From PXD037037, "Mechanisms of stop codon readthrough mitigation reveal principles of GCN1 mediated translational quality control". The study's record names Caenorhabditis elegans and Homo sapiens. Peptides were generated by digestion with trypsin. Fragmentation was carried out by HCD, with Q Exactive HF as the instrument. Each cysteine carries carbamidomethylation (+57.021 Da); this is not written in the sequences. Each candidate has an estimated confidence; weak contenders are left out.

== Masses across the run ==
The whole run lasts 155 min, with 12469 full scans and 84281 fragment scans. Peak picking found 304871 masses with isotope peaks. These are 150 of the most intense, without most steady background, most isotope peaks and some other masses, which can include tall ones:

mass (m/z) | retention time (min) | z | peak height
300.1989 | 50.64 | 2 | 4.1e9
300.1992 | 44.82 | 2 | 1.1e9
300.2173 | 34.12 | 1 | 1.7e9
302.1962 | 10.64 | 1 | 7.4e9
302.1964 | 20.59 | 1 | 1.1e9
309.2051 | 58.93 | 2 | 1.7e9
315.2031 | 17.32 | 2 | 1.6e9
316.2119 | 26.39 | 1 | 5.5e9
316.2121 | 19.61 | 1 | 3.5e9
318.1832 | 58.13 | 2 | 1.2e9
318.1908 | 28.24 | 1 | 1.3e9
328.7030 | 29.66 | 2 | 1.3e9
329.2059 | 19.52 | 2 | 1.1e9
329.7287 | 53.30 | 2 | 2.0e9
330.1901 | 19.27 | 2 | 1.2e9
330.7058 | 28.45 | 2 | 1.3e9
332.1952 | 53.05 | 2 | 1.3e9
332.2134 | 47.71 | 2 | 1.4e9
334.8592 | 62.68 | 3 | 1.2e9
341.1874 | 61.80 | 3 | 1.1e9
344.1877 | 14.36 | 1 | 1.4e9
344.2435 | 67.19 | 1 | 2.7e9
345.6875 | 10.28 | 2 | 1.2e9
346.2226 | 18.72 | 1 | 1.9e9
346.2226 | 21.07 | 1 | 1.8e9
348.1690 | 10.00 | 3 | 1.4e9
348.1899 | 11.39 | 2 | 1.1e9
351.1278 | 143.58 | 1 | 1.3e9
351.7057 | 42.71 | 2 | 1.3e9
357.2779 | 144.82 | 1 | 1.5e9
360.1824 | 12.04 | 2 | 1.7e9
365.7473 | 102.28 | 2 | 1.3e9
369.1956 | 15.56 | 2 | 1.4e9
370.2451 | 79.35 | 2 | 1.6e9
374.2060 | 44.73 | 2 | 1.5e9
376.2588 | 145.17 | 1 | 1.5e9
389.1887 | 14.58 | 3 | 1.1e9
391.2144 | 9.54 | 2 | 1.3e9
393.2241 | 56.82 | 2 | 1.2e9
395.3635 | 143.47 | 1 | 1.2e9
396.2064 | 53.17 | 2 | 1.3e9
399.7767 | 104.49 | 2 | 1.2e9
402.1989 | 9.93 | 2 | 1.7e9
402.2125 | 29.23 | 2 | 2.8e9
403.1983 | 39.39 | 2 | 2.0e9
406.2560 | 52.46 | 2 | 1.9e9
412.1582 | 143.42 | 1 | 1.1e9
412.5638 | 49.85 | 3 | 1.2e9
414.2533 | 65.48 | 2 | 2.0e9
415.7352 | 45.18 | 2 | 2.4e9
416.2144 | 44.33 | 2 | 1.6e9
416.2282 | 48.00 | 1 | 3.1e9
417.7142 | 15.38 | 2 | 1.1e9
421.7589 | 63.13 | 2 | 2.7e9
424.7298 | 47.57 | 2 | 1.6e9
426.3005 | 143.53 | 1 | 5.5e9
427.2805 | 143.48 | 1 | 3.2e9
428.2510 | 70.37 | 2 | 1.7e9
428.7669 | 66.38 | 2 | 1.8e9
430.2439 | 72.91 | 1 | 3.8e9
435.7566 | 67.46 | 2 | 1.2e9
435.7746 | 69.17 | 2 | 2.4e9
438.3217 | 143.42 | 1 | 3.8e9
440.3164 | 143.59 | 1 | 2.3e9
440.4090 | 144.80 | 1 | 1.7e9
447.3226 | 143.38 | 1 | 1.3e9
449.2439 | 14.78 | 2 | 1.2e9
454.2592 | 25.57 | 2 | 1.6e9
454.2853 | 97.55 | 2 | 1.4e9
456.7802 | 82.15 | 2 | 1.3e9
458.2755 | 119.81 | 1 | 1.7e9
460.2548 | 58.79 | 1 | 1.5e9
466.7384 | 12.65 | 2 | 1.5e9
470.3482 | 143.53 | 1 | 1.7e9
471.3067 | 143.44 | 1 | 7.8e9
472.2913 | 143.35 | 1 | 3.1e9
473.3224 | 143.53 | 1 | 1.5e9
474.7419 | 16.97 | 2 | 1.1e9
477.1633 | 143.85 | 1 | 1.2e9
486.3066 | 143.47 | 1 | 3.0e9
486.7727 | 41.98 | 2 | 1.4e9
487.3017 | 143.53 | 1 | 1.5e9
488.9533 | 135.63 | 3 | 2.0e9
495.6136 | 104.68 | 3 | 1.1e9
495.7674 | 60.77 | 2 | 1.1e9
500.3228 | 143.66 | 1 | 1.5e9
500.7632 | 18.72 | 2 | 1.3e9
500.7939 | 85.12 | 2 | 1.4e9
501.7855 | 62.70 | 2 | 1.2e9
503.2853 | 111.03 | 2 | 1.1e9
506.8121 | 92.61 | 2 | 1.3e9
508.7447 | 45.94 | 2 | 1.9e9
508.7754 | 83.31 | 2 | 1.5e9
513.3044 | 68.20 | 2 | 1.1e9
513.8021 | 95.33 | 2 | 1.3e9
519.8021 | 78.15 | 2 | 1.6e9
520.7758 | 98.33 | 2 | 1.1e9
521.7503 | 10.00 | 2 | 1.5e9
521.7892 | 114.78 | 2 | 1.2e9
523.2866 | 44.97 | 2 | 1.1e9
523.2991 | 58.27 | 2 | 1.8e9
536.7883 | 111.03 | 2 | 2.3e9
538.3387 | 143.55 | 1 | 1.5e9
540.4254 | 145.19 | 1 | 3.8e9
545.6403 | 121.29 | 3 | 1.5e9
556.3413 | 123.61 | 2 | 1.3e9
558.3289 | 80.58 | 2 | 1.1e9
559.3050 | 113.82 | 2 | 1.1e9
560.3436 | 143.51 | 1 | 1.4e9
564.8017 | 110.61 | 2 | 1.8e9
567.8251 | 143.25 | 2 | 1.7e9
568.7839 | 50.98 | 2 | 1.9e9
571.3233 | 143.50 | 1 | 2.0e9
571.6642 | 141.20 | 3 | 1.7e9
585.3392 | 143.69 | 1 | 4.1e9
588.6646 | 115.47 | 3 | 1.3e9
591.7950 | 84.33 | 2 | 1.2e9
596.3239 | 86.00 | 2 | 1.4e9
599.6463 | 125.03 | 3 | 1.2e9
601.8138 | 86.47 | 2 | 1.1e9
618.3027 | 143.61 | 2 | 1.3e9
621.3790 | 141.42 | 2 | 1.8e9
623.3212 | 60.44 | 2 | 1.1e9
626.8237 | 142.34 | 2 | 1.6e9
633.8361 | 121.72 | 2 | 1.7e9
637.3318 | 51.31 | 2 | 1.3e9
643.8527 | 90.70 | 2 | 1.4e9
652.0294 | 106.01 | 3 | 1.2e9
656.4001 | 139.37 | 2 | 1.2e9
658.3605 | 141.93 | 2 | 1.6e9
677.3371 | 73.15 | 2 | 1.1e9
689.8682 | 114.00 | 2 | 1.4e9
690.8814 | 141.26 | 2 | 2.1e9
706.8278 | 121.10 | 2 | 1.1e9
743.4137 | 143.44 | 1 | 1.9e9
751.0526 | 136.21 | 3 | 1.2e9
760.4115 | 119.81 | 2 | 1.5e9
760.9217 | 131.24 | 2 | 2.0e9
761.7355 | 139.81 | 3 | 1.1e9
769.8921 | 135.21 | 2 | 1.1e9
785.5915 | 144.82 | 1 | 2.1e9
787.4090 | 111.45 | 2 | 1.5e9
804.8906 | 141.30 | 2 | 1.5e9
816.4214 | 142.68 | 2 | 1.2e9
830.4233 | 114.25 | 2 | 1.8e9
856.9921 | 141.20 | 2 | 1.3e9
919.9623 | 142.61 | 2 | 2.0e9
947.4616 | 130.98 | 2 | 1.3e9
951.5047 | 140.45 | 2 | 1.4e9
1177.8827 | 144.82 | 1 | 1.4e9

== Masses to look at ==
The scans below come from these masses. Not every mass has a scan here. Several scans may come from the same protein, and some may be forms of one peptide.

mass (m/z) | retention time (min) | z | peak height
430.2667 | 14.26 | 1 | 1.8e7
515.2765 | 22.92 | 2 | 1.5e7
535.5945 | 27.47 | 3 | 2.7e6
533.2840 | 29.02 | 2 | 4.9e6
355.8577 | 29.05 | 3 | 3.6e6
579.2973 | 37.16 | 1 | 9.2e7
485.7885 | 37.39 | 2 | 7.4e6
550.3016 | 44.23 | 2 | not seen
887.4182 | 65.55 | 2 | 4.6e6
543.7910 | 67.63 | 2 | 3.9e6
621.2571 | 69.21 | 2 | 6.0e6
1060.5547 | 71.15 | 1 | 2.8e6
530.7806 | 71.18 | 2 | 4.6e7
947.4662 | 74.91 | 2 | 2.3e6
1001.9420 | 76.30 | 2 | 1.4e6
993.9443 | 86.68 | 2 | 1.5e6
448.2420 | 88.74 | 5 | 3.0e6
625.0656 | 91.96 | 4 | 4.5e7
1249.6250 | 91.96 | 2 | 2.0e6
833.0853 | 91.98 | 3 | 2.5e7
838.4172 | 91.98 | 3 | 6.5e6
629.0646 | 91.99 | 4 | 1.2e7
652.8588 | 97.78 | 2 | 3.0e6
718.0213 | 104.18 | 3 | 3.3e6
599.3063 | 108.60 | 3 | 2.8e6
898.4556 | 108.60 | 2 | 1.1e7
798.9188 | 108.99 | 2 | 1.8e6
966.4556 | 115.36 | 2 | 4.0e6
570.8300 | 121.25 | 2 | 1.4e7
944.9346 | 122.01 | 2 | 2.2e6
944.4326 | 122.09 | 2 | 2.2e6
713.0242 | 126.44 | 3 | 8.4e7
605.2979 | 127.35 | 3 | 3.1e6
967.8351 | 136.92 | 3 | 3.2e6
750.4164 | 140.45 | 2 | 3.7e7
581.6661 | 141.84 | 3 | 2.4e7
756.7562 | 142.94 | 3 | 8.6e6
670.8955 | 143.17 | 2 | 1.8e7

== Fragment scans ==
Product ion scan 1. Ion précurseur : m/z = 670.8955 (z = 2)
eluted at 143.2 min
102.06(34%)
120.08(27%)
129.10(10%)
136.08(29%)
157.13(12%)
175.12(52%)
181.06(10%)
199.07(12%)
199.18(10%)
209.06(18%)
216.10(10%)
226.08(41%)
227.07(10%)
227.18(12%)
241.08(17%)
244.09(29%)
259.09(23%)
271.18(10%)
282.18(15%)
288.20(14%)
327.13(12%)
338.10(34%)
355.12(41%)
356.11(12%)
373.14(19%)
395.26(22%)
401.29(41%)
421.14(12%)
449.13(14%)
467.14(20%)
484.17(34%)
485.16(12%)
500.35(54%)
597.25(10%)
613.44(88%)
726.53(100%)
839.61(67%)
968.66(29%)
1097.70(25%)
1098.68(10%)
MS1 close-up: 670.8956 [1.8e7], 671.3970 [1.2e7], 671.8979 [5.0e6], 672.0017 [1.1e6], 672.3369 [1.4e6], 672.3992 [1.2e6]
Call: ENEELLLVLLR
Estimated probability: 99%
Peaks accounted for: y1 = 175.12, y2 = 288.20, y3 = 401.29, y4 = 500.35, y5 = 613.44, y6 = 726.53, y7 = 839.61, y8 = 968.66, y9 = 1097.70, b2 = 244.09, b3 = 373.14, y2-NH3 = 271.18, b2-H2O = 226.08, b2-NH3 = 227.07, b3-H2O = 355.12, b3-NH3 = 356.11, b4-H2O = 484.17, b4-NH3 = 485.16, b5-H2O = 597.25, a1 = 102.06, a2 = 216.10, LL-CO internal = 199.18, LL internal = 227.18, EE-H2O internal = 241.08, EE internal = 259.09

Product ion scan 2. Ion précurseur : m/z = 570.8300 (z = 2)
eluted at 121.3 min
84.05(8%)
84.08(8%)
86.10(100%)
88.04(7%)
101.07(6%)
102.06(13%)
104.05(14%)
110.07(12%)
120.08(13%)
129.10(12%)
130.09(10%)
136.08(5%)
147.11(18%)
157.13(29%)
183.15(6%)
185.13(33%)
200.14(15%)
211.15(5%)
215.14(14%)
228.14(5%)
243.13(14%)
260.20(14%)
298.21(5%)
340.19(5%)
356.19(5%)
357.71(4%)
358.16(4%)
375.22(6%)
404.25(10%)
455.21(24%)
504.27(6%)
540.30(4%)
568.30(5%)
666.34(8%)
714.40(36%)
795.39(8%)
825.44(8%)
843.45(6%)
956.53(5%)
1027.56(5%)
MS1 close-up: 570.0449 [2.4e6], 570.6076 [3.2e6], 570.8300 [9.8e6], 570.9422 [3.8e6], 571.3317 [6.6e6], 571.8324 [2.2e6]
Call: LAIEPLEDIK
Estimated probability: 99%
Peaks accounted for: y1 = 147.11, y2 = 260.20, y3 = 375.22, y4 = 504.27, y6 = 714.40, y6(2+) = 357.71, y7 = 843.45, y8 = 956.53, y9 = 1027.56, b2 = 185.13, b3 = 298.21, y1-H2O = 129.10, y1-NH3 = 130.09, y7-H2O = 825.44, a2 = 157.13, PL-CO internal = 183.15, PL internal = 211.15, IE-CO internal = 215.14, IE internal = 243.13, IEP internal = 340.19, LED internal = 358.16, PLED internal = 455.21, PLEDI internal = 568.30, imm. E-H2O = 84.05, imm. K-NH3 = 84.08, imm. L/I = 86.10, imm. D = 88.04, imm. E = 102.06
Probably mixed in: NIQAEEMVEFDSGIK (3+), giving b2 = 228.14, b3 = 356.19, y4 = 404.25, y6 = 666.34, y7 = 795.39

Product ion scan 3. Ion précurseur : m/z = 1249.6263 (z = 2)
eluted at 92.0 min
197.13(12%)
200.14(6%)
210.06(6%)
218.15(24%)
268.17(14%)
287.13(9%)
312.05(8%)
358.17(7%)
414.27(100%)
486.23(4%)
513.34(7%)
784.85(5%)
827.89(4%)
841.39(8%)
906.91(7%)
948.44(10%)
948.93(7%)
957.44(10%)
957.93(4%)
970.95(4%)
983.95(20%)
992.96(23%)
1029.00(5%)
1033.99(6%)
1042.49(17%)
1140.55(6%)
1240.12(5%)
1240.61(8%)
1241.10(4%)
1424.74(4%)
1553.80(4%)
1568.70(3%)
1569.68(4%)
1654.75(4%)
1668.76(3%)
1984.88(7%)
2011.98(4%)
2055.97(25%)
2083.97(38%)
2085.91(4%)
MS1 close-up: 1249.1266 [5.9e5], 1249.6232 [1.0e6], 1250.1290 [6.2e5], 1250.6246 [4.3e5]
Call: SAQAQTELDESHRDIMTAVPVAK as its M+1 isotope
Estimated probability: 99%
Peaks accounted for: y2 = 218.15, y4 = 414.27, y5 = 513.34, y14 = 1553.80, y18 = 2011.98, b3 = 287.13, b4 = 358.17, b5 = 486.23, b14 = 1568.70, b14(2+) = 784.85, b15(2+) = 841.39, b16(2+) = 906.91, b17(2+) = 957.44, b18 = 1984.88, b18(2+) = 992.96, b19 = 2083.97, b19(2+) = 1042.49, b21(2+) = 1140.55, y2-H2O = 200.14, b17-H2O(2+) = 948.44, b17-NH3(2+) = 948.93, b18-H2O(2+) = 983.95, b19-NH3(2+) = 1033.99, a19 = 2055.97, parent-H2O(2+) = 1240.12, parent-NH3(2+) = 1240.61, VP internal = 197.13, AVP internal = 268.17

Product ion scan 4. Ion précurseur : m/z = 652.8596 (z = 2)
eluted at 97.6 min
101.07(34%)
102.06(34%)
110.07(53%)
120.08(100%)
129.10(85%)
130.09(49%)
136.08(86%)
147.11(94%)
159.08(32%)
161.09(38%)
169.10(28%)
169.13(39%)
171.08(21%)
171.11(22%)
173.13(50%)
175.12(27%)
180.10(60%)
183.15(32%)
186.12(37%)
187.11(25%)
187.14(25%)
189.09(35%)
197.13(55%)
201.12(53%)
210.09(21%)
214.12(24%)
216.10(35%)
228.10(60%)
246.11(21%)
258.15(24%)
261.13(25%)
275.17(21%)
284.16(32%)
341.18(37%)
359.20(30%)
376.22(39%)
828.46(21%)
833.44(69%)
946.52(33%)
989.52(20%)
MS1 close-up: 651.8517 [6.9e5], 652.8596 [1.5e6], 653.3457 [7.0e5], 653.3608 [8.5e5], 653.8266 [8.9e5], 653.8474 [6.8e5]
Call: GTSLISQLETQK
Estimated probability: 99%
Peaks accounted for: y1 = 147.11, y2 = 275.17, y3 = 376.22, y7 = 833.44, y8 = 946.52, b2 = 159.08, b3 = 246.11, b4 = 359.20, y1-H2O = 129.10, y1-NH3 = 130.09, y2-NH3 = 258.15, b3-H2O = 228.10, b4-H2O = 341.18, imm. Q = 101.07, imm. E = 102.06

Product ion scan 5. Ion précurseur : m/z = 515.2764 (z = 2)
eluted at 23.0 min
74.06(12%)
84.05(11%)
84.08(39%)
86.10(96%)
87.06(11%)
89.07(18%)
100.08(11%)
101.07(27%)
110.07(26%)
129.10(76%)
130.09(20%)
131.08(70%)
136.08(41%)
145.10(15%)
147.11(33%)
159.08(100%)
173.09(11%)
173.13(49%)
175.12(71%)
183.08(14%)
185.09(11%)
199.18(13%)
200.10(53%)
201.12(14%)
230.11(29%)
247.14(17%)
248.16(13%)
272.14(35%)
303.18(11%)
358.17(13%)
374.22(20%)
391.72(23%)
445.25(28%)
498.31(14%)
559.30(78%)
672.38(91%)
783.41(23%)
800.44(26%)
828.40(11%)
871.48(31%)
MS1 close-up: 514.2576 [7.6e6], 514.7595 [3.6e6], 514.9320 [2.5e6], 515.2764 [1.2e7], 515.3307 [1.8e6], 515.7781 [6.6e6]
Call: SAAQLNAAQR
Estimated probability: 99%
Peaks accounted for: y1 = 175.12, y2 = 303.18, y3 = 374.22, y4 = 445.25, y5 = 559.30, y6 = 672.38, y7 = 800.44, y8 = 871.48, b2 = 159.08, b3 = 230.11, b4 = 358.17, y7-NH3 = 783.41, a2 = 131.08, AQ internal = 200.10, imm. Q-NH3 = 84.05, imm. L/I = 86.10, imm. N = 87.06, imm. Q = 101.07

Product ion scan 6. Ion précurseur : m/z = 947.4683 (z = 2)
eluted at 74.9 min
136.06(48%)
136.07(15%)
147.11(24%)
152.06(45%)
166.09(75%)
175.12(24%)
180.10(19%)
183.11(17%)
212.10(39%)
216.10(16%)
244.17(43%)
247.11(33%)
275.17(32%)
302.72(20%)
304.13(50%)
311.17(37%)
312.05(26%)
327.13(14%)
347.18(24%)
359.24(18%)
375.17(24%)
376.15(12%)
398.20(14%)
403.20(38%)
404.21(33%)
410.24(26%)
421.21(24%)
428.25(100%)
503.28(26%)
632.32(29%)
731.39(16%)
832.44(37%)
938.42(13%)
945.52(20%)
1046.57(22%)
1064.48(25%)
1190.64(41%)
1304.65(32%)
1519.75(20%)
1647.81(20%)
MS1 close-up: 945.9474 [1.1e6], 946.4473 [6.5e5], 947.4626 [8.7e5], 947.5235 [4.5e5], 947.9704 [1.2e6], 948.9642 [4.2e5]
Call: VM[Oxidation]GASQNGSTITVEVEGAK
Estimated probability: 99%
Peaks accounted for: y1 = 147.11, y3 = 275.17, y4 = 404.21, y5 = 503.28, y6 = 632.32, y7 = 731.39, y8 = 832.44, y9 = 945.52, y10 = 1046.57, y12 = 1190.64, y13 = 1304.65, y15 = 1519.75, y17 = 1647.81, b2 = 247.11, b3 = 304.13, b4 = 375.17, b2-CH4SO = 183.11, b4-CH4SO = 311.17, b5-CH4SO = 398.20, a4 = 347.18, GAS internal = 216.10

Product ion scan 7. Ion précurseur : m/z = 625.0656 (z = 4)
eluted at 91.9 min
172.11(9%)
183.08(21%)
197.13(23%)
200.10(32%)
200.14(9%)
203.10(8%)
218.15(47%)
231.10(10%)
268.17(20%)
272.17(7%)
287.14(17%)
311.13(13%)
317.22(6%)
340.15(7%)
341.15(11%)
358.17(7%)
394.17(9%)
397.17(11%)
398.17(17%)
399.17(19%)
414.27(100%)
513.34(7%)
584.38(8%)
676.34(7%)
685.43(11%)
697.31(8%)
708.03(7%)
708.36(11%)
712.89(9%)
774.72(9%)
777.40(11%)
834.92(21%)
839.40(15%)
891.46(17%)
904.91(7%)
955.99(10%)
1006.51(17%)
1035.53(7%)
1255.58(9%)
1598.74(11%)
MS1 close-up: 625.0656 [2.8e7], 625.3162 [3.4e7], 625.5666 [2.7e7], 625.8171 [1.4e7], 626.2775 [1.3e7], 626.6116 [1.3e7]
Call: SAQAQTELDESHRDIMTAVPVAK
Estimated probability: 99%
Peaks accounted for: y2 = 218.15, y3 = 317.22, y4 = 414.27, y5 = 513.34, y6 = 584.38, y7 = 685.43, y13(2+) = 712.89, y14(2+) = 777.40, y15(2+) = 834.92, y16(2+) = 891.46, y17(2+) = 955.99, y18(2+) = 1006.51, b3 = 287.14, b4 = 358.17, y2-H2O = 200.14, b4-NH3 = 341.15, AQ-CO internal = 172.11, VP internal = 197.13, AQ internal = 200.10, TE-CO internal = 203.10, TE internal = 231.10, AVP internal = 268.17

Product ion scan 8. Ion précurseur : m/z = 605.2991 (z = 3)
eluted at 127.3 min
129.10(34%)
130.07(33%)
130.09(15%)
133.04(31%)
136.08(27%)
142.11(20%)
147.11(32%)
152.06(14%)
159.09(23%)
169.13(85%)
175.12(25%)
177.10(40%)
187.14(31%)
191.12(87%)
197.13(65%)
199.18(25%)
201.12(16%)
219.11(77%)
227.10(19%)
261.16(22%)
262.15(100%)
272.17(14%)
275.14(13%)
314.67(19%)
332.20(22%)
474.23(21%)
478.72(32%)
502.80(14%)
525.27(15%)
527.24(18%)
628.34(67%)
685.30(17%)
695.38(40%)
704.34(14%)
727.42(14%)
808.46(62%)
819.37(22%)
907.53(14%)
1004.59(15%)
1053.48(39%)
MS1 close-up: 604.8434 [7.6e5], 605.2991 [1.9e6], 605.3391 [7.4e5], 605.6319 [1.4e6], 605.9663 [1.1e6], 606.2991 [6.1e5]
Call: AFLLGVCPHDMVPDSR
Estimated probability: 99%
Peaks accounted for: y1 = 175.12, y2 = 262.15, y4 = 474.23, y6 = 704.34, y7 = 819.37, y8(2+) = 478.72, y9 = 1053.48, y9(2+) = 527.24, y12(2+) = 685.30, b2 = 219.11, b3 = 332.20, a2 = 191.12, imm. C(cam) = 133.04

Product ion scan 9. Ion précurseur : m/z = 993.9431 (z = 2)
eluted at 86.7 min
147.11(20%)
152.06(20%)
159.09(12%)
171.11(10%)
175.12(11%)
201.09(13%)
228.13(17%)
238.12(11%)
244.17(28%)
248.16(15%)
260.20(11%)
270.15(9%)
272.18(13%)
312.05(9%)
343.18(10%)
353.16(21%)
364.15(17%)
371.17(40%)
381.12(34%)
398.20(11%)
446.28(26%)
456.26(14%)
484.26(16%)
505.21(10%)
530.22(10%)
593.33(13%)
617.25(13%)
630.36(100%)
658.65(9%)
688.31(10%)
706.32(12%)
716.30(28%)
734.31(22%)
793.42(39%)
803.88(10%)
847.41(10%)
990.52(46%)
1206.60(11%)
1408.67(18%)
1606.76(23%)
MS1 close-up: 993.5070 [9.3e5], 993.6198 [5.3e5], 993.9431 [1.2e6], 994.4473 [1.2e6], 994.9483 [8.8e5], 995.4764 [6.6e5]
Call: YGCPTSDTDPNSVTMITK
Estimated probability: 90%
Peaks accounted for: y1 = 147.11, y2 = 248.16, y5 = 593.33, y9 = 990.52, y11 = 1206.60, y13 = 1408.67, y15 = 1606.76, y15(2+) = 803.88, b3 = 381.12, PNSV internal = 398.20

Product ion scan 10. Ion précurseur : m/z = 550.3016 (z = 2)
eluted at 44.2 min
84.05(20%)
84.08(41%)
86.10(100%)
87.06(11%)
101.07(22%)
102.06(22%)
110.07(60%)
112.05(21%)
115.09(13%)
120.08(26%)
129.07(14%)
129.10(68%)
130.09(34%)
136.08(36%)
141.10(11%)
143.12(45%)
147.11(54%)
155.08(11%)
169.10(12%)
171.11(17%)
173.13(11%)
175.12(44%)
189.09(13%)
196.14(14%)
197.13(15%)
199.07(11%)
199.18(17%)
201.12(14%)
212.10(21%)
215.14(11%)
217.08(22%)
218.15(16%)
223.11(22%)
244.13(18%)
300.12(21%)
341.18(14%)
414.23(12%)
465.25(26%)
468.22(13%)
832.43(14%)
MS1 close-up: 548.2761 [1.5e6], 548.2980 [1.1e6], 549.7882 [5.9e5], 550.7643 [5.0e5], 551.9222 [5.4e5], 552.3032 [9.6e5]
Call: AVPNQQIMAK
Estimated probability: 90%
Peaks accounted for: y1 = 147.11, y2 = 218.15, y7 = 832.43, y8(2+) = 465.25, b2 = 171.11, y1-H2O = 129.10, y1-NH3 = 130.09, y2-NH3 = 201.12, a2 = 143.12, PNQQ internal = 468.22, imm. Q-NH3 = 84.05, imm. K-NH3 = 84.08, imm. L/I = 86.10, imm. N = 87.06, imm. Q = 101.07

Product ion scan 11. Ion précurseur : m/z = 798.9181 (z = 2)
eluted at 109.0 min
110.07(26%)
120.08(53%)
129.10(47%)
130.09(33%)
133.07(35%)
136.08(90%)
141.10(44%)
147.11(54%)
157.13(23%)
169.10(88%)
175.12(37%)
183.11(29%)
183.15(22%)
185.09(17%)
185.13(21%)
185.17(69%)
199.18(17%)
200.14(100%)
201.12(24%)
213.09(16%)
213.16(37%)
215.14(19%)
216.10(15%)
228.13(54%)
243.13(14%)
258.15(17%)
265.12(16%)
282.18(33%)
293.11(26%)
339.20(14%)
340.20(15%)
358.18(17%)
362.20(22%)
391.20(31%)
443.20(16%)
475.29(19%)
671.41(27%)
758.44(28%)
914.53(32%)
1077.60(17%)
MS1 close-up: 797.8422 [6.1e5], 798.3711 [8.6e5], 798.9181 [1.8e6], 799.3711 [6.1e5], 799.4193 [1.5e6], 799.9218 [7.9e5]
Call: NLYEYGVSPVINTK
Estimated probability: 99%
Peaks accounted for: y1 = 147.11, y3 = 362.20, y4 = 475.29, y6 = 671.41, y7 = 758.44, y9 = 914.53, y10 = 1077.60, b2 = 228.13, b3 = 391.20, y1-H2O = 129.10, y1-NH3 = 130.09, a2 = 200.14, imm. Y = 136.08

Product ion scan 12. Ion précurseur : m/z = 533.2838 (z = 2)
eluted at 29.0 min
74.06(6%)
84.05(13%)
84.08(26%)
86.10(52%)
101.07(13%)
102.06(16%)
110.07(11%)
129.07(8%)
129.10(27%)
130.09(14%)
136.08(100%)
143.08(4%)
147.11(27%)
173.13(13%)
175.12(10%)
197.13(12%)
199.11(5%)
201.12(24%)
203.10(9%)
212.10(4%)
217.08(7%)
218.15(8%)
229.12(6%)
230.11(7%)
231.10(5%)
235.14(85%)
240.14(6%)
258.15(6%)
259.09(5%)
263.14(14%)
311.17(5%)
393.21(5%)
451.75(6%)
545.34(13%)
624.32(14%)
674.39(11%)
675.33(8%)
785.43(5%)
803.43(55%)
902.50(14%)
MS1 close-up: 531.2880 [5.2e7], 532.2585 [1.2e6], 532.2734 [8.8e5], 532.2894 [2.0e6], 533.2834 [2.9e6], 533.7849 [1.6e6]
Call: YVEELREK
Estimated probability: 99%
Peaks accounted for: y1 = 147.11, y4 = 545.34, y5 = 674.39, y6 = 803.43, y7 = 902.50, y7(2+) = 451.75, b2 = 263.14, y1-H2O = 129.10, y1-NH3 = 130.09, y2-H2O = 258.15, y6-H2O(2+) = 393.21, a2 = 235.14, VE-CO internal = 201.12, VE internal = 229.12, EE-CO internal = 231.10, EE internal = 259.09, imm. E-H2O = 84.05, imm. K-NH3 = 84.08, imm. L/I = 86.10, imm. E = 102.06, imm. Y = 136.08

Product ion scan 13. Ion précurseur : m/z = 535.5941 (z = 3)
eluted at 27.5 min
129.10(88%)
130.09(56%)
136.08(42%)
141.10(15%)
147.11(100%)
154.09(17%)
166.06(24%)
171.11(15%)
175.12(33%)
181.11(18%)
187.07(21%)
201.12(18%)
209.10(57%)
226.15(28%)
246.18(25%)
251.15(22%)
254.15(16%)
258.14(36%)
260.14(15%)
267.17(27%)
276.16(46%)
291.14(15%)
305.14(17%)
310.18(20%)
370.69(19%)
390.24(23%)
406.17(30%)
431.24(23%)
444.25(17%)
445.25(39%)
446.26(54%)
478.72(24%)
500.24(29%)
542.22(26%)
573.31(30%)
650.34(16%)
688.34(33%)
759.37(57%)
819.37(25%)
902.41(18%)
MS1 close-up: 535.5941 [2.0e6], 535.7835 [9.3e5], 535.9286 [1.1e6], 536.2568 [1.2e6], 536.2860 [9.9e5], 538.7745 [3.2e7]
Call: HRGEESDTGNVLYK
Estimated probability: 90%
Peaks accounted for: y1 = 147.11, y2 = 310.18, b5(2+) = 305.14, b7(2+) = 406.17, b10(2+) = 542.22, y1-H2O = 129.10, y1-NH3 = 130.09, b2-H2O = 276.16, imm. Y = 136.08

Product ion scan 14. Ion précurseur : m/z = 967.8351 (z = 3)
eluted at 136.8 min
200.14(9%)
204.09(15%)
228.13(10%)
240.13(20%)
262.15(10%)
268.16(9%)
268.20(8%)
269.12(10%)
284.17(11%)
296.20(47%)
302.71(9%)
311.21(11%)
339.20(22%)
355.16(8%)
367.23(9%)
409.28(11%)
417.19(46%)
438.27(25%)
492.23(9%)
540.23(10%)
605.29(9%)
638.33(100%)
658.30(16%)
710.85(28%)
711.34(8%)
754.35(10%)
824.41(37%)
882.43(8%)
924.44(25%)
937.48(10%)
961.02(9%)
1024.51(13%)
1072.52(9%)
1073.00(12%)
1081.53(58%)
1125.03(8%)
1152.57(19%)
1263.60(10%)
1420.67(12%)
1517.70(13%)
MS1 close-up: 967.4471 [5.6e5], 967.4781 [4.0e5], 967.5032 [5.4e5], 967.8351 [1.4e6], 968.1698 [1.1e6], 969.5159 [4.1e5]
Call: AAPVVLTSPPTEDTLQQNTLWPEQHK as its M+1 isotope
Estimated probability: 90%
Peaks accounted for: y2 = 284.17, y5 = 638.33, y6 = 824.41, y7 = 937.48, y9 = 1152.57, y18(2+) = 1081.53, y19(2+) = 1125.03, b3 = 240.13, b4 = 339.20, b5 = 438.27, y10-NH3 = 1263.60, y17-NH3(2+) = 1024.51, y18-H2O(2+) = 1072.52, y18-NH3(2+) = 1073.00, a4 = 311.21, APV internal = 268.16, PVV internal = 296.20, PEQ internal = 355.16, APVV internal = 367.23, PVVL internal = 409.28, PPTED internal = 540.23

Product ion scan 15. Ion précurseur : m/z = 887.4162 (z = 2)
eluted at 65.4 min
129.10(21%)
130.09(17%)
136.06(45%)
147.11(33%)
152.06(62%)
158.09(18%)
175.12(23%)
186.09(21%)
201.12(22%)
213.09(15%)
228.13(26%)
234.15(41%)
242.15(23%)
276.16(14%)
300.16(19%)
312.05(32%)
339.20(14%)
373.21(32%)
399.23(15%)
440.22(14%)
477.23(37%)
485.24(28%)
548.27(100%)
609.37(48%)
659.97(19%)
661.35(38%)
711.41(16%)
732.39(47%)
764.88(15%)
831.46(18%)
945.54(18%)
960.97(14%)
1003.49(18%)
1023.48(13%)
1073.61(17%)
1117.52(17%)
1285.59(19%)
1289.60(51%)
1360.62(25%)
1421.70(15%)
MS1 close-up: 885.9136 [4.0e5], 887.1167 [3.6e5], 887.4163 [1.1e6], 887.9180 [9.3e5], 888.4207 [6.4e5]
Call: ADLNAGDNGDVAIANESK
Estimated probability: 99%
Peaks accounted for: y1 = 147.11, y2 = 234.15, y4 = 477.23, y5 = 548.27, y6 = 661.35, y7 = 732.39, y8 = 831.46, y10 = 1003.49, y13 = 1289.60, y14 = 1360.62, b3 = 300.16, b5 = 485.24, y1-H2O = 129.10, y1-NH3 = 130.09, NA-CO internal = 158.09, NA internal = 186.09, LN internal = 228.13

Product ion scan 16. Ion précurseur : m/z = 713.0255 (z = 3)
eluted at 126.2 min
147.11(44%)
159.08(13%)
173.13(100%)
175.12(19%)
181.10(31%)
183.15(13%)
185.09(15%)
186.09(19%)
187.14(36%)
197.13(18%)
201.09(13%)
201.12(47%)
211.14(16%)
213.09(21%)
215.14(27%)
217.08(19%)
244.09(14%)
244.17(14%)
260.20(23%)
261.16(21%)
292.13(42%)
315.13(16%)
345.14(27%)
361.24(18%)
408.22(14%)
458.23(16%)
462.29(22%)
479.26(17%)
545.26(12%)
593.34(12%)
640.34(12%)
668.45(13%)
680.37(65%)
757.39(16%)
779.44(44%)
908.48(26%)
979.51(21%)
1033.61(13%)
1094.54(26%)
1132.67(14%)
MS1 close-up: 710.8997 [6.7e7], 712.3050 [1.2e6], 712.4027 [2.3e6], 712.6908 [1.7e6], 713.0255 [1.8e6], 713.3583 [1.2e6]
Call: SLSEQLANAQDAEVSMTTLK as its M+1 isotope
Estimated probability: 98%
Peaks accounted for: y1 = 147.11, y2 = 260.20, y3 = 361.24, y4 = 462.29, y5 = 593.34, y6 = 680.37, y7 = 779.44, y8 = 908.48, y9 = 979.51, y10 = 1094.54, b2 = 201.12, b5 = 545.26, b6-H2O = 640.34, a2 = 173.13, AN internal = 186.09, TL-CO internal = 187.14, TL-H2O internal = 197.13, AE internal = 201.09, TL internal = 215.14, SE internal = 217.08, QD internal = 244.09, AQD internal = 315.13, SEQ internal = 345.14, LSEQ internal = 458.23

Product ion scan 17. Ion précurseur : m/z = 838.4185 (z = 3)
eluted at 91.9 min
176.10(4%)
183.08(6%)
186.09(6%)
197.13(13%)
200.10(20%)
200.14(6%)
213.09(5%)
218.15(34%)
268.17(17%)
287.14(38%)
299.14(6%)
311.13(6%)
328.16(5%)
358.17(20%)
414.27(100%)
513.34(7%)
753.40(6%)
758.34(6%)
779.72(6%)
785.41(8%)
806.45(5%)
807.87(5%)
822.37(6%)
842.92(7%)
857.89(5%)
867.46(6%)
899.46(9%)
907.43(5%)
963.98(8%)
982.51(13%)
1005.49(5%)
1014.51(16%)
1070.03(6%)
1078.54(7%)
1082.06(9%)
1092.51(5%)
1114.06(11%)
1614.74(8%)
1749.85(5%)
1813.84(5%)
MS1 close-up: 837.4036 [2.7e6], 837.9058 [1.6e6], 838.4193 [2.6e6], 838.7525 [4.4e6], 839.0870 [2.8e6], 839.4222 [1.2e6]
Compared with scan 7, this peptide measures about 16.00 Da heavier. The peaks in common include that scan's b3, b4, y2, y4 and y5. Moved by the same mass, divided by the ion's charge: scan 7's y14(2+) to 785.41, y15(2+) to 842.92, y16(2+) to 899.46, y17(2+) to 963.98, y18(2+) to 1014.51.
Call: SAQAQTELDESHRDIM[Oxidation]TAVPVAK
Estimated probability: 90%
Peaks accounted for: y2 = 218.15, y4 = 414.27, y5 = 513.34, y14(2+) = 785.41, y15(2+) = 842.92, y16(2+) = 899.46, y17(2+) = 963.98, y18(2+) = 1014.51, y19(2+) = 1078.54, y20(2+) = 1114.06, b3 = 287.14, b4 = 358.17, y2-H2O = 200.14, y16-CH4SO(2+) = 867.46, y18-CH4SO(2+) = 982.51, y19-NH3(2+) = 1070.03, y20-CH4SO(2+) = 1082.06, VP internal = 197.13, AQ internal = 200.10, AVP internal = 268.17, QAQ internal = 328.16

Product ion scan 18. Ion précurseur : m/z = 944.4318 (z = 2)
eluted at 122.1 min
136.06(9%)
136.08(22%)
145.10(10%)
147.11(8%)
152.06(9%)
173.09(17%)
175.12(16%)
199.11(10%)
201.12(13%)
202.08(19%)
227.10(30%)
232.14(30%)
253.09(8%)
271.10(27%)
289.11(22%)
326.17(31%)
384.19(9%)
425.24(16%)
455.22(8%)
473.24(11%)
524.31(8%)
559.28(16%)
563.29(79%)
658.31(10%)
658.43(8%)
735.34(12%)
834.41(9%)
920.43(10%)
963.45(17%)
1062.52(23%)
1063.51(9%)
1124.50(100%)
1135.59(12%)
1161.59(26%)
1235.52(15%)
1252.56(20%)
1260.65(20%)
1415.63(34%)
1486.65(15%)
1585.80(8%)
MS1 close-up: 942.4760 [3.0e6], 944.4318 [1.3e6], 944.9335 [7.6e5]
Call: SNSLAYQPMEFVSSDGR
Estimated probability: 98%
Peaks accounted for: y1 = 175.12, y2 = 232.14, y10 = 1124.50, y11 = 1252.56, y12 = 1415.63, y13 = 1486.65, b2 = 202.08, b3 = 289.11, b5 = 473.24, b3-H2O = 271.10, b4-H2O = 384.19, b5-H2O = 455.22, SL internal = 201.12, imm. Y = 136.08

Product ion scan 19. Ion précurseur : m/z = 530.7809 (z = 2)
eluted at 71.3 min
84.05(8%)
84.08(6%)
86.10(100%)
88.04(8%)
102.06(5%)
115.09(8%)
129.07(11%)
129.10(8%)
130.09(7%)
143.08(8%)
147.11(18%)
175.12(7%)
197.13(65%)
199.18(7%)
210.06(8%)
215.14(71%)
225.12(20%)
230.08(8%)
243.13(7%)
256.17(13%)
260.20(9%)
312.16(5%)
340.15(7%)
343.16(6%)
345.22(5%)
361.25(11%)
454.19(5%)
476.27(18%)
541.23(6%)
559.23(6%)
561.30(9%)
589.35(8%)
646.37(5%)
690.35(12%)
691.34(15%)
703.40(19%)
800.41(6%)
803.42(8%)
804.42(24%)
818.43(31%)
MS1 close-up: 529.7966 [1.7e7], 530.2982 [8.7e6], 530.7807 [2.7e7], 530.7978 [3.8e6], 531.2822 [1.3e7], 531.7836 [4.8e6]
Call: EIDGGLDTIK
Estimated probability: 99%
Peaks accounted for: y1 = 147.11, y2 = 260.20, y3 = 361.25, y4 = 476.27, y5 = 589.35, y6 = 646.37, y7 = 703.40, y8 = 818.43, b2 = 243.13, y1-H2O = 129.10, y1-NH3 = 130.09, y8-H2O = 800.41, b2-H2O = 225.12, b3-H2O = 340.15, b5-H2O = 454.19, a1 = 102.06, a2 = 215.14, DGG internal = 230.08, IDGG internal = 343.16, imm. E-H2O = 84.05, imm. K-NH3 = 84.08, imm. L/I = 86.10, imm. D = 88.04

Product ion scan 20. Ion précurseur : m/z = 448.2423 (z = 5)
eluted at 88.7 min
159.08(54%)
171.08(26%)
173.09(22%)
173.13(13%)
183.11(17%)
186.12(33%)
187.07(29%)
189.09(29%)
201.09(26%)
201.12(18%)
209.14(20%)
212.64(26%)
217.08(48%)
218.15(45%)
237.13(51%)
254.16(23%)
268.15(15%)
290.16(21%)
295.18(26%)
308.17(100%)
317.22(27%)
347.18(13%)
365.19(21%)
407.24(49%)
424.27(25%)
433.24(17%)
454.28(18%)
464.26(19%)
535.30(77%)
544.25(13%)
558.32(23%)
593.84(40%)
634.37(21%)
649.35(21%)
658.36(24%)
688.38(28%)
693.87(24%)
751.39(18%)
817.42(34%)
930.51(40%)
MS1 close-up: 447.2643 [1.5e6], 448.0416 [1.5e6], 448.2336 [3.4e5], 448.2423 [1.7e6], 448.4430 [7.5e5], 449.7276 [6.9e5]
Call: AVHVQVTDAEAGKLESFHVAK as its M+1 isotope
Estimated probability: 99%
Peaks accounted for: y2 = 218.15, y3 = 317.22, y4 = 454.28, y5(3+) = 201.12, y6 = 688.38, y7 = 817.42, y8 = 930.51, y10(2+) = 558.32, y11(2+) = 593.84, y12(2+) = 658.36, y13(2+) = 693.87, y14(2+) = 751.39, b3 = 308.17, b4 = 407.24, b5 = 535.30, b5(2+) = 268.15, b6 = 634.37, y12-H2O(2+) = 649.35, b3-H2O = 290.16, DA-CO internal = 159.08, AE-CO internal = 173.09, GK internal = 186.12, DA internal = 187.07, TD-CO internal = 189.09, AE internal = 201.09, VH-CO internal = 209.14, TD internal = 217.08, VH internal = 237.13, HVQ internal = 365.19, VHVQ internal = 464.26

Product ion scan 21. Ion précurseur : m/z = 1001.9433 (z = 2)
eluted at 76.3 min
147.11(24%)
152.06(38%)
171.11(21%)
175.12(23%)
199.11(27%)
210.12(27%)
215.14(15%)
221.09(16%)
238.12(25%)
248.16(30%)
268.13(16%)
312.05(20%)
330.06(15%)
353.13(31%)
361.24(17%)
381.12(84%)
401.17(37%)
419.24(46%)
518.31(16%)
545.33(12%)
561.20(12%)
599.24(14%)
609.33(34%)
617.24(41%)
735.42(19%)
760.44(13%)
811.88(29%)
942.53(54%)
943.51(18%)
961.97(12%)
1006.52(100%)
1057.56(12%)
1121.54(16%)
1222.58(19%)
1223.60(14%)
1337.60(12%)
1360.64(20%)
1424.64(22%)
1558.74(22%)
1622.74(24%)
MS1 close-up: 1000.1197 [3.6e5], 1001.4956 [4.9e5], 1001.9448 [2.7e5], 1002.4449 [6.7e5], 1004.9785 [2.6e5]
Against scan 9, the neutral mass is about 16.00 Da heavier. The peaks in common include scan 9's b3, y1 and y2. Shifted by that mass: scan 9's y5 to 609.33, y9 to 1006.52, y11 to 1222.58, y13 to 1424.64, y15 to 1622.74.
Call: YGCPTSDTDPNSVTM[Oxidation]ITK
Estimated probability: 99%
Peaks accounted for: y1 = 147.11, y2 = 248.16, y3 = 361.24, y5 = 609.33, y9 = 1006.52, y10 = 1121.54, y11 = 1222.58, y12 = 1337.60, y13 = 1424.64, y15 = 1622.74, y15(2+) = 811.88, b2 = 221.09, b3 = 381.12, y5-CH4SO = 545.33, y9-CH4SO = 942.53, a3 = 353.13, PT-CO internal = 171.11, PT internal = 199.11, IT internal = 215.14, PTSD internal = 401.17, PTSDTD internal = 617.24

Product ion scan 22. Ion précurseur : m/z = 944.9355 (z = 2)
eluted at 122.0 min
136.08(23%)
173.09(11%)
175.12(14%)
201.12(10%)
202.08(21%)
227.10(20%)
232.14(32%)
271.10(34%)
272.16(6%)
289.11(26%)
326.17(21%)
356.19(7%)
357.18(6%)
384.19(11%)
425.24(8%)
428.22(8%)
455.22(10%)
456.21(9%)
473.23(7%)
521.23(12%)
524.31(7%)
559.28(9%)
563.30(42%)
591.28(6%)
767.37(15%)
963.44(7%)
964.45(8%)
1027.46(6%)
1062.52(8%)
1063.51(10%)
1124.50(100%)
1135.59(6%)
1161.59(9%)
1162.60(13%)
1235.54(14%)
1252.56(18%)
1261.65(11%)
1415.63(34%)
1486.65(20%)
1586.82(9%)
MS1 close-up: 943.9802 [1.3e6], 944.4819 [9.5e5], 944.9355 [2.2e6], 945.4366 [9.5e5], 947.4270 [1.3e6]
Call: SNSLAYQPMEFVSSDGR as its M+1 isotope
Estimated probability: 99%
Peaks accounted for: y1 = 175.12, y2 = 232.14, y5 = 521.23, y7 = 767.37, y9 = 1027.46, y10 = 1124.50, y11 = 1252.56, y12 = 1415.63, y13 = 1486.65, b2 = 202.08, b3 = 289.11, b5 = 473.23, y11-NH3 = 1235.54, b3-H2O = 271.10, b4-H2O = 384.19, b5-H2O = 455.22, b5-NH3 = 456.21, SL internal = 201.12, SLA internal = 272.16, imm. Y = 136.08

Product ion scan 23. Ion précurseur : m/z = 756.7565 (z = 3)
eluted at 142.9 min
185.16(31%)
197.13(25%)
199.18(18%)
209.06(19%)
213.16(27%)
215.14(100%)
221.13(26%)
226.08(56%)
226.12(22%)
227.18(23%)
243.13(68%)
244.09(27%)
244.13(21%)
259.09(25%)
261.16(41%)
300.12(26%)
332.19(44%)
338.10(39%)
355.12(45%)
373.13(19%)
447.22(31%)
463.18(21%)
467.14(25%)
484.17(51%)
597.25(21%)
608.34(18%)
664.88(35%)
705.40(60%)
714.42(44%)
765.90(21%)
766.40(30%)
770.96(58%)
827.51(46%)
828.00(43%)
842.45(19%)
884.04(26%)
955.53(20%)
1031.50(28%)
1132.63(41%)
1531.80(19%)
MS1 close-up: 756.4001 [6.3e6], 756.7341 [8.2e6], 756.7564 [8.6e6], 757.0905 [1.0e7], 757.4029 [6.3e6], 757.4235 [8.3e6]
Call: ENEELLLVLLRTEGIVDANK
Estimated probability: 99%
Peaks accounted for: y2 = 261.16, y3 = 332.19, y4 = 447.22, y11(2+) = 608.34, y12(2+) = 664.88, y13(2+) = 714.42, y14(2+) = 770.96, y15(2+) = 827.51, y16(2+) = 884.04, b2 = 244.09, b3 = 373.13, y2-NH3 = 244.13, b2-H2O = 226.08, b3-H2O = 355.12, b4-H2O = 484.17, b5-H2O = 597.25, LV-CO internal = 185.16, LL-CO internal = 199.18, LV internal = 213.16, EL-CO internal = 215.14, LL internal = 227.18, EL internal = 243.13, EE internal = 259.09

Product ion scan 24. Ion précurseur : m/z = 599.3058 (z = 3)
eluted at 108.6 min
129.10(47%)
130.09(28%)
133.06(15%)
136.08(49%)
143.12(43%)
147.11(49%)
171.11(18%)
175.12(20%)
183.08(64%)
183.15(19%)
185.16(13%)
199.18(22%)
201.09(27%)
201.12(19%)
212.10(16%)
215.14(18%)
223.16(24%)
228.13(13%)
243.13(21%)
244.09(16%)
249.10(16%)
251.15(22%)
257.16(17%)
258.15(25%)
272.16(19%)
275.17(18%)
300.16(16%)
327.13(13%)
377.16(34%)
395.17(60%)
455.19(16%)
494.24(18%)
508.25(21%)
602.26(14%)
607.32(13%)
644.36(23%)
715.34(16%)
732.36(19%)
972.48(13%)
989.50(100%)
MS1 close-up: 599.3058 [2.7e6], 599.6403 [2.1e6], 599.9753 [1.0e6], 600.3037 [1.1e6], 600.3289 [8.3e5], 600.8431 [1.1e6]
Call: [Acetyl]-SAVEQHIPNDQFLQK
Estimated probability: 90%
Peaks accounted for: y1 = 147.11, y2 = 275.17, y8 = 989.50, b2 = 201.09, b3 = 300.16, y1-H2O = 129.10, y1-NH3 = 130.09, y2-H2O = 257.16, y2-NH3 = 258.15, y8-NH3 = 972.48, b2-H2O = 183.08, a3 = 272.16, PND internal = 327.13, EQH-H2O internal = 377.16, EQH internal = 395.17, VEQH internal = 494.24, EQHI internal = 508.25, PNDQF internal = 602.26, PNDQFL internal = 715.34

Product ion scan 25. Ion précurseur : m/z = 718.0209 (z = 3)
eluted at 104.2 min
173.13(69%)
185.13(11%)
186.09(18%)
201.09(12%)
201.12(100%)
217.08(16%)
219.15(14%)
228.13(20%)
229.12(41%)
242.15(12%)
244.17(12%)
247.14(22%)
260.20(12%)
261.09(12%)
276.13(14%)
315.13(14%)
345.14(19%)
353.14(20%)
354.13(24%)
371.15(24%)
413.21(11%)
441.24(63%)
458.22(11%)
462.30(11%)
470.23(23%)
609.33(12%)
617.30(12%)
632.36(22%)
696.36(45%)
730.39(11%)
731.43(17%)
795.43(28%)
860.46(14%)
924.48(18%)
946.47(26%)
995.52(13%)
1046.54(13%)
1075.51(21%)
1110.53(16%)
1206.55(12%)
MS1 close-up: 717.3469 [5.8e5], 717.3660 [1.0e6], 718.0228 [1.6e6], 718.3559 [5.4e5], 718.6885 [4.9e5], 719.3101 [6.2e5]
Call: SLSEQLANAQDAEVSM[Oxidation]TTLK
Estimated probability: 90%
Peaks accounted for: y2 = 260.20, y4 = 462.30, y5 = 609.33, y6 = 696.36, y7 = 795.43, y8 = 924.48, y9 = 995.52, y10 = 1110.53, b2 = 201.12, y6-CH4SO = 632.36, y7-CH4SO = 731.43, y10-CH4SO = 1046.54, a2 = 173.13, AQD internal = 315.13, SEQ internal = 345.14, LSEQ internal = 458.22

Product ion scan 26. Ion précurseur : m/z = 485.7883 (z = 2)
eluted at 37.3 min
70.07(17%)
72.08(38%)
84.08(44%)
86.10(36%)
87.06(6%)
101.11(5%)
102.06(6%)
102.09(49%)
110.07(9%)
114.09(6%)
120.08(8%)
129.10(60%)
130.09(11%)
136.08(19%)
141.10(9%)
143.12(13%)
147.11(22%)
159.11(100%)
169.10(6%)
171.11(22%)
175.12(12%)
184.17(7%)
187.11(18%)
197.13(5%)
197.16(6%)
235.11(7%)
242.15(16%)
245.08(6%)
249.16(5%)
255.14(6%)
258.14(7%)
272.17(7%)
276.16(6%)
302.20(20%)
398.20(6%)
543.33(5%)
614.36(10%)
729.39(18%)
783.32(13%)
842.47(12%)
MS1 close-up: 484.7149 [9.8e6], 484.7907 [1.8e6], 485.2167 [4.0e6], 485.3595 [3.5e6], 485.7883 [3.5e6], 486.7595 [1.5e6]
Call: KLDAALSPR
Estimated probability: 99%
Peaks accounted for: y1 = 175.12, y2 = 272.17, y5 = 543.33, y6 = 614.36, y7 = 729.39, y8 = 842.47, y2-NH3 = 255.14, a1 = 101.11, imm. P = 70.07, imm. K-NH3 = 84.08, imm. L/I = 86.10

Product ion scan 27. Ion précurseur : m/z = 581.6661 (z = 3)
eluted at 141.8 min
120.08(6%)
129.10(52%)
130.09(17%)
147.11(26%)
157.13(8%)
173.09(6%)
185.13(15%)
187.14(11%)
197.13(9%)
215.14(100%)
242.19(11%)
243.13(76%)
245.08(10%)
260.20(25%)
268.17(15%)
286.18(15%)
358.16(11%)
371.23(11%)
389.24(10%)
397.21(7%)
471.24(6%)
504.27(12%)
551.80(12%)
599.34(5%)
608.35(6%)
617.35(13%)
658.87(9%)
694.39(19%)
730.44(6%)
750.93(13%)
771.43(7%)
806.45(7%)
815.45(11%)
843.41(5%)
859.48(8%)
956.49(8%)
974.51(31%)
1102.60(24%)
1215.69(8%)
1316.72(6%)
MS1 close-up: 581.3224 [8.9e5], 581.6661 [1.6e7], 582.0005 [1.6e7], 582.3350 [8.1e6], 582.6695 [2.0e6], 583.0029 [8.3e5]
Call: IEIATLKDELLDELK
Estimated probability: 99%
Peaks accounted for: y1 = 147.11, y2 = 260.20, y3 = 389.24, y4 = 504.27, y5 = 617.35, y6 = 730.44, y7 = 859.48, y8 = 974.51, y9 = 1102.60, y9(2+) = 551.80, y10 = 1215.69, y10(2+) = 608.35, y11 = 1316.72, y11(2+) = 658.87, y12(2+) = 694.39, y13(2+) = 750.93, y14(2+) = 815.45, b2 = 243.13, y1-H2O = 129.10, y1-NH3 = 130.09, y2-H2O = 242.19, y3-H2O = 371.23, y5-H2O = 599.34, y8-H2O = 956.49, y14-H2O(2+) = 806.45, a2 = 215.14, IA-CO internal = 157.13, AT internal = 173.09, IA internal = 185.13, DE internal = 245.08, IAT-H2O internal = 268.17, IAT internal = 286.18, DEL internal = 358.16, DELL internal = 471.24

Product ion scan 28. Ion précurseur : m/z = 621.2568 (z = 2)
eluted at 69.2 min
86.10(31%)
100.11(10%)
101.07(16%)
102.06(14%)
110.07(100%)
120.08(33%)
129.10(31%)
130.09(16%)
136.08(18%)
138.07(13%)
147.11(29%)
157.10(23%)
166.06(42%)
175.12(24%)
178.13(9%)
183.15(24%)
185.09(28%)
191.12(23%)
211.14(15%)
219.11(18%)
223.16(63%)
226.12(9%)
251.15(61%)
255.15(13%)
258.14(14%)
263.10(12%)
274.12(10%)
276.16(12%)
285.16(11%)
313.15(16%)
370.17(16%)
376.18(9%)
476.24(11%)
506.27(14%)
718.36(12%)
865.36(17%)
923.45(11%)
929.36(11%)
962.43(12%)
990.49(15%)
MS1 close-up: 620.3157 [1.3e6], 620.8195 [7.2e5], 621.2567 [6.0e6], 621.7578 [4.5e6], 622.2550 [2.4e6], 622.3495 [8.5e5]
Call: no reliable match

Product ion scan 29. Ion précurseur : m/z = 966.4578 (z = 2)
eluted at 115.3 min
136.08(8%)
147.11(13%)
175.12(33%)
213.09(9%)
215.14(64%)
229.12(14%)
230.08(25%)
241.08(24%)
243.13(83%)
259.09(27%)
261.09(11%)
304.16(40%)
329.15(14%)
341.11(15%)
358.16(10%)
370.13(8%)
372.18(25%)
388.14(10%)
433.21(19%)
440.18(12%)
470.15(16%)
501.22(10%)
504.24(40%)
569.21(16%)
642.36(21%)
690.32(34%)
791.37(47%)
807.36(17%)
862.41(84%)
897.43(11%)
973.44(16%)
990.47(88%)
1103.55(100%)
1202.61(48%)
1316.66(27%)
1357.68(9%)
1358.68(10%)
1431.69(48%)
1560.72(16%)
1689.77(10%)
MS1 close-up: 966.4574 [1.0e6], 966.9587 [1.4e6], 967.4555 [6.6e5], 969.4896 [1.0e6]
Call: LEEEN[Deamidated]NVLQATWAEER
Estimated probability: 95%
Peaks accounted for: y1 = 175.12, y2 = 304.16, y3 = 433.21, y4 = 504.24, y5 = 690.32, y6 = 791.37, y7 = 862.41, y8 = 990.47, y9 = 1103.55, y10 = 1202.61, y11 = 1316.66, y12 = 1431.69, y13 = 1560.72, y14 = 1689.77, b2 = 243.13, b3 = 372.18, b4 = 501.22, y8-NH3 = 973.44, a2 = 215.14, N[Deamidated]N internal = 230.08, EE-H2O internal = 241.08, EE internal = 259.09, N[Deamidated]NV internal = 329.15, EEE-H2O internal = 370.13, EEE internal = 388.14

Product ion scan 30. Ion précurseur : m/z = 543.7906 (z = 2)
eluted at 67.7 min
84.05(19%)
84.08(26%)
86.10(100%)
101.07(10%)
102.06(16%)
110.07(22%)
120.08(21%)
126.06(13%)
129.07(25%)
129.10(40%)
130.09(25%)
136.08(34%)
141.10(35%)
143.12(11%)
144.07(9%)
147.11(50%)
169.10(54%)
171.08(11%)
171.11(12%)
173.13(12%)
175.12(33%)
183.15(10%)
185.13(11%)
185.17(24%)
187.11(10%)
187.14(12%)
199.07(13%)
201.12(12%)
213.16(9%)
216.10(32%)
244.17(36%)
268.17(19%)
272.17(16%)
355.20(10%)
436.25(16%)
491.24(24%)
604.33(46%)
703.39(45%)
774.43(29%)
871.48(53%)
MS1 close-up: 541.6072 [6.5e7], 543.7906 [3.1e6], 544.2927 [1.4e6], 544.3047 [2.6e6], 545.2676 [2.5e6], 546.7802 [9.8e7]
Call: TNPAVLMNAR
Estimated probability: 99%
Peaks accounted for: y1 = 175.12, y4 = 491.24, y5 = 604.33, y6 = 703.39, y7 = 774.43, y8 = 871.48, y8(2+) = 436.25, b2 = 216.10, b2-NH3 = 199.07, PAV internal = 268.17, imm. L/I = 86.10

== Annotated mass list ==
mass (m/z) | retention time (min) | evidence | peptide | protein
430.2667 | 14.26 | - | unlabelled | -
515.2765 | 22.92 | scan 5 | SAAQLNAAQR | mbf-1
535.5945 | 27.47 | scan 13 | HRGEESDTGNVLYK | chs-1
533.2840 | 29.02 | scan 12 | YVEELREK | luc-7L
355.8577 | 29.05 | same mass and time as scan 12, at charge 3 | YVEELREK | luc-7L
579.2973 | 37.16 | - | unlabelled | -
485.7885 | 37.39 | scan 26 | KLDAALSPR | Dynein regulatory complex subunit 4 (Q9XW20)
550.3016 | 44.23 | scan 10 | AVPNQQIMAK | mbf-1
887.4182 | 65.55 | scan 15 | ADLNAGDNGDVAIANESK | mct-3
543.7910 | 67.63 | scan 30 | TNPAVLMNAR | fis-2
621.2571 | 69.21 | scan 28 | unlabelled | -
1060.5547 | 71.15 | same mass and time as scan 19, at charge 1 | EIDGGLDTIK | etfb-1
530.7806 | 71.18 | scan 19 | EIDGGLDTIK | etfb-1
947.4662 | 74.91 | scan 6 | VM[Oxidation]GASQNGSTITVEVEGAK | dld-1
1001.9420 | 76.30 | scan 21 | YGCPTSDTDPNSVTM[Oxidation]ITK | mbf-1
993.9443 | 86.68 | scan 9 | YGCPTSDTDPNSVTMITK | mbf-1
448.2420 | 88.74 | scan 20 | AVHVQVTDAEAGKLESFHVAK as its M+1 isotope | etfb-1
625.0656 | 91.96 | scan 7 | SAQAQTELDESHRDIMTAVPVAK | Dynein regulatory complex subunit 4 (Q9XW20)
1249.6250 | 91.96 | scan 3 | SAQAQTELDESHRDIMTAVPVAK as its M+1 isotope | Dynein regulatory complex subunit 4 (Q9XW20)
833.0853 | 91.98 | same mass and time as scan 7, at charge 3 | SAQAQTELDESHRDIMTAVPVAK | Dynein regulatory complex subunit 4 (Q9XW20)
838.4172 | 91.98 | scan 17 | SAQAQTELDESHRDIM[Oxidation]TAVPVAK | Dynein regulatory complex subunit 4 (Q9XW20)
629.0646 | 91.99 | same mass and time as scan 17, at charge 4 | SAQAQTELDESHRDIM[Oxidation]TAVPVAK | Dynein regulatory complex subunit 4 (Q9XW20)
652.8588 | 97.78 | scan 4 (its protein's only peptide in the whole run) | GTSLISQLETQK | Ovule protein (A8WHN5) (rests on one peptide)
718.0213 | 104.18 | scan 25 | SLSEQLANAQDAEVSM[Oxidation]TTLK | Dynein regulatory complex subunit 4 (Q9XW20)
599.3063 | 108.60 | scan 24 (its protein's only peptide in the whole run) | [Acetyl]-SAVEQHIPNDQFLQK | F25G6.8 (rests on one peptide)
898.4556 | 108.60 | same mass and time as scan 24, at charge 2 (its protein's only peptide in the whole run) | [Acetyl]-SAVEQHIPNDQFLQK | F25G6.8 (rests on one peptide)
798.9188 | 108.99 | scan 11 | NLYEYGVSPVINTK | chs-1
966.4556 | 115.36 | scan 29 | LEEEN[Deamidated]NVLQATWAEER | Dynein regulatory complex subunit 4 (Q9XW20)
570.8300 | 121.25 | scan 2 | LAIEPLEDIK | Breast cancer type 2 susceptibility protein homolog (Q21105)
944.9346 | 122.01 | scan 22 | SNSLAYQPMEFVSSDGR as its M+1 isotope | Breast cancer type 2 susceptibility protein homolog (Q21105)
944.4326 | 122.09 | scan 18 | SNSLAYQPMEFVSSDGR | Breast cancer type 2 susceptibility protein homolog (Q21105)
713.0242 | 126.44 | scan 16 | SLSEQLANAQDAEVSMTTLK as its M+1 isotope | Dynein regulatory complex subunit 4 (Q9XW20)
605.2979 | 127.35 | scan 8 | AFLLGVCPHDMVPDSR | luc-7L
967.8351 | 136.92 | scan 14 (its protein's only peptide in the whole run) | AAPVVLTSPPTEDTLQQNTLWPEQHK as its M+1 isotope | elpc-2 (rests on one peptide)
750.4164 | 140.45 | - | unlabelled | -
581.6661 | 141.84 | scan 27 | IEIATLKDELLDELK | Dynein regulatory complex subunit 4 (Q9XW20)
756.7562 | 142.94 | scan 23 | ENEELLLVLLRTEGIVDANK | Dynein regulatory complex subunit 4 (Q9XW20)
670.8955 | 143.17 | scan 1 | ENEELLLVLLR | Dynein regulatory complex subunit 4 (Q9XW20)

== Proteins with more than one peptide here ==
- Scans 1, 3, 7, 16, 17, 23, 25, 26, 27 and 29: 7 peptides of Dynein regulatory complex subunit 4 (CELE_Y18D10A.11, Q9XW20). These scans cover residues 7-21, 44-52, 101-140, 146-161 and 178-200 of its 248 residues.
- Scans 2, 18 and 22: 2 peptides of Breast cancer type 2 susceptibility protein homolog (CELE_K01H12.4, Q21105). These scans cover residues 165-174 and 225-241 of its 329 residues.
- Scans 5, 9, 10 and 21: 3 peptides of HTH cro/C1-type domain-containing protein (mbf-1, Q9XTV4). These scans cover residues 4-21, 31-40 and 121-130 of its 156 residues.
- Scans 8 and 12: 2 peptides of LUC7-related splicing factor homolog (luc-7L, Q09217). These scans cover residues 36-51 and 158-165 of its 313 residues.
- Scans 11 and 13: 2 peptides of Chitin synthase chs-1 (chs-1, G5ECD6). These scans cover residues 1246-1259 and 1290-1303 of its 1322 residues.
- Scans 19 and 20: 2 peptides of Electron transfer flavoprotein subunit beta (etfb-1, Q9TXI4). These scans cover residues 83-103 and 163-172 of its 255 residues.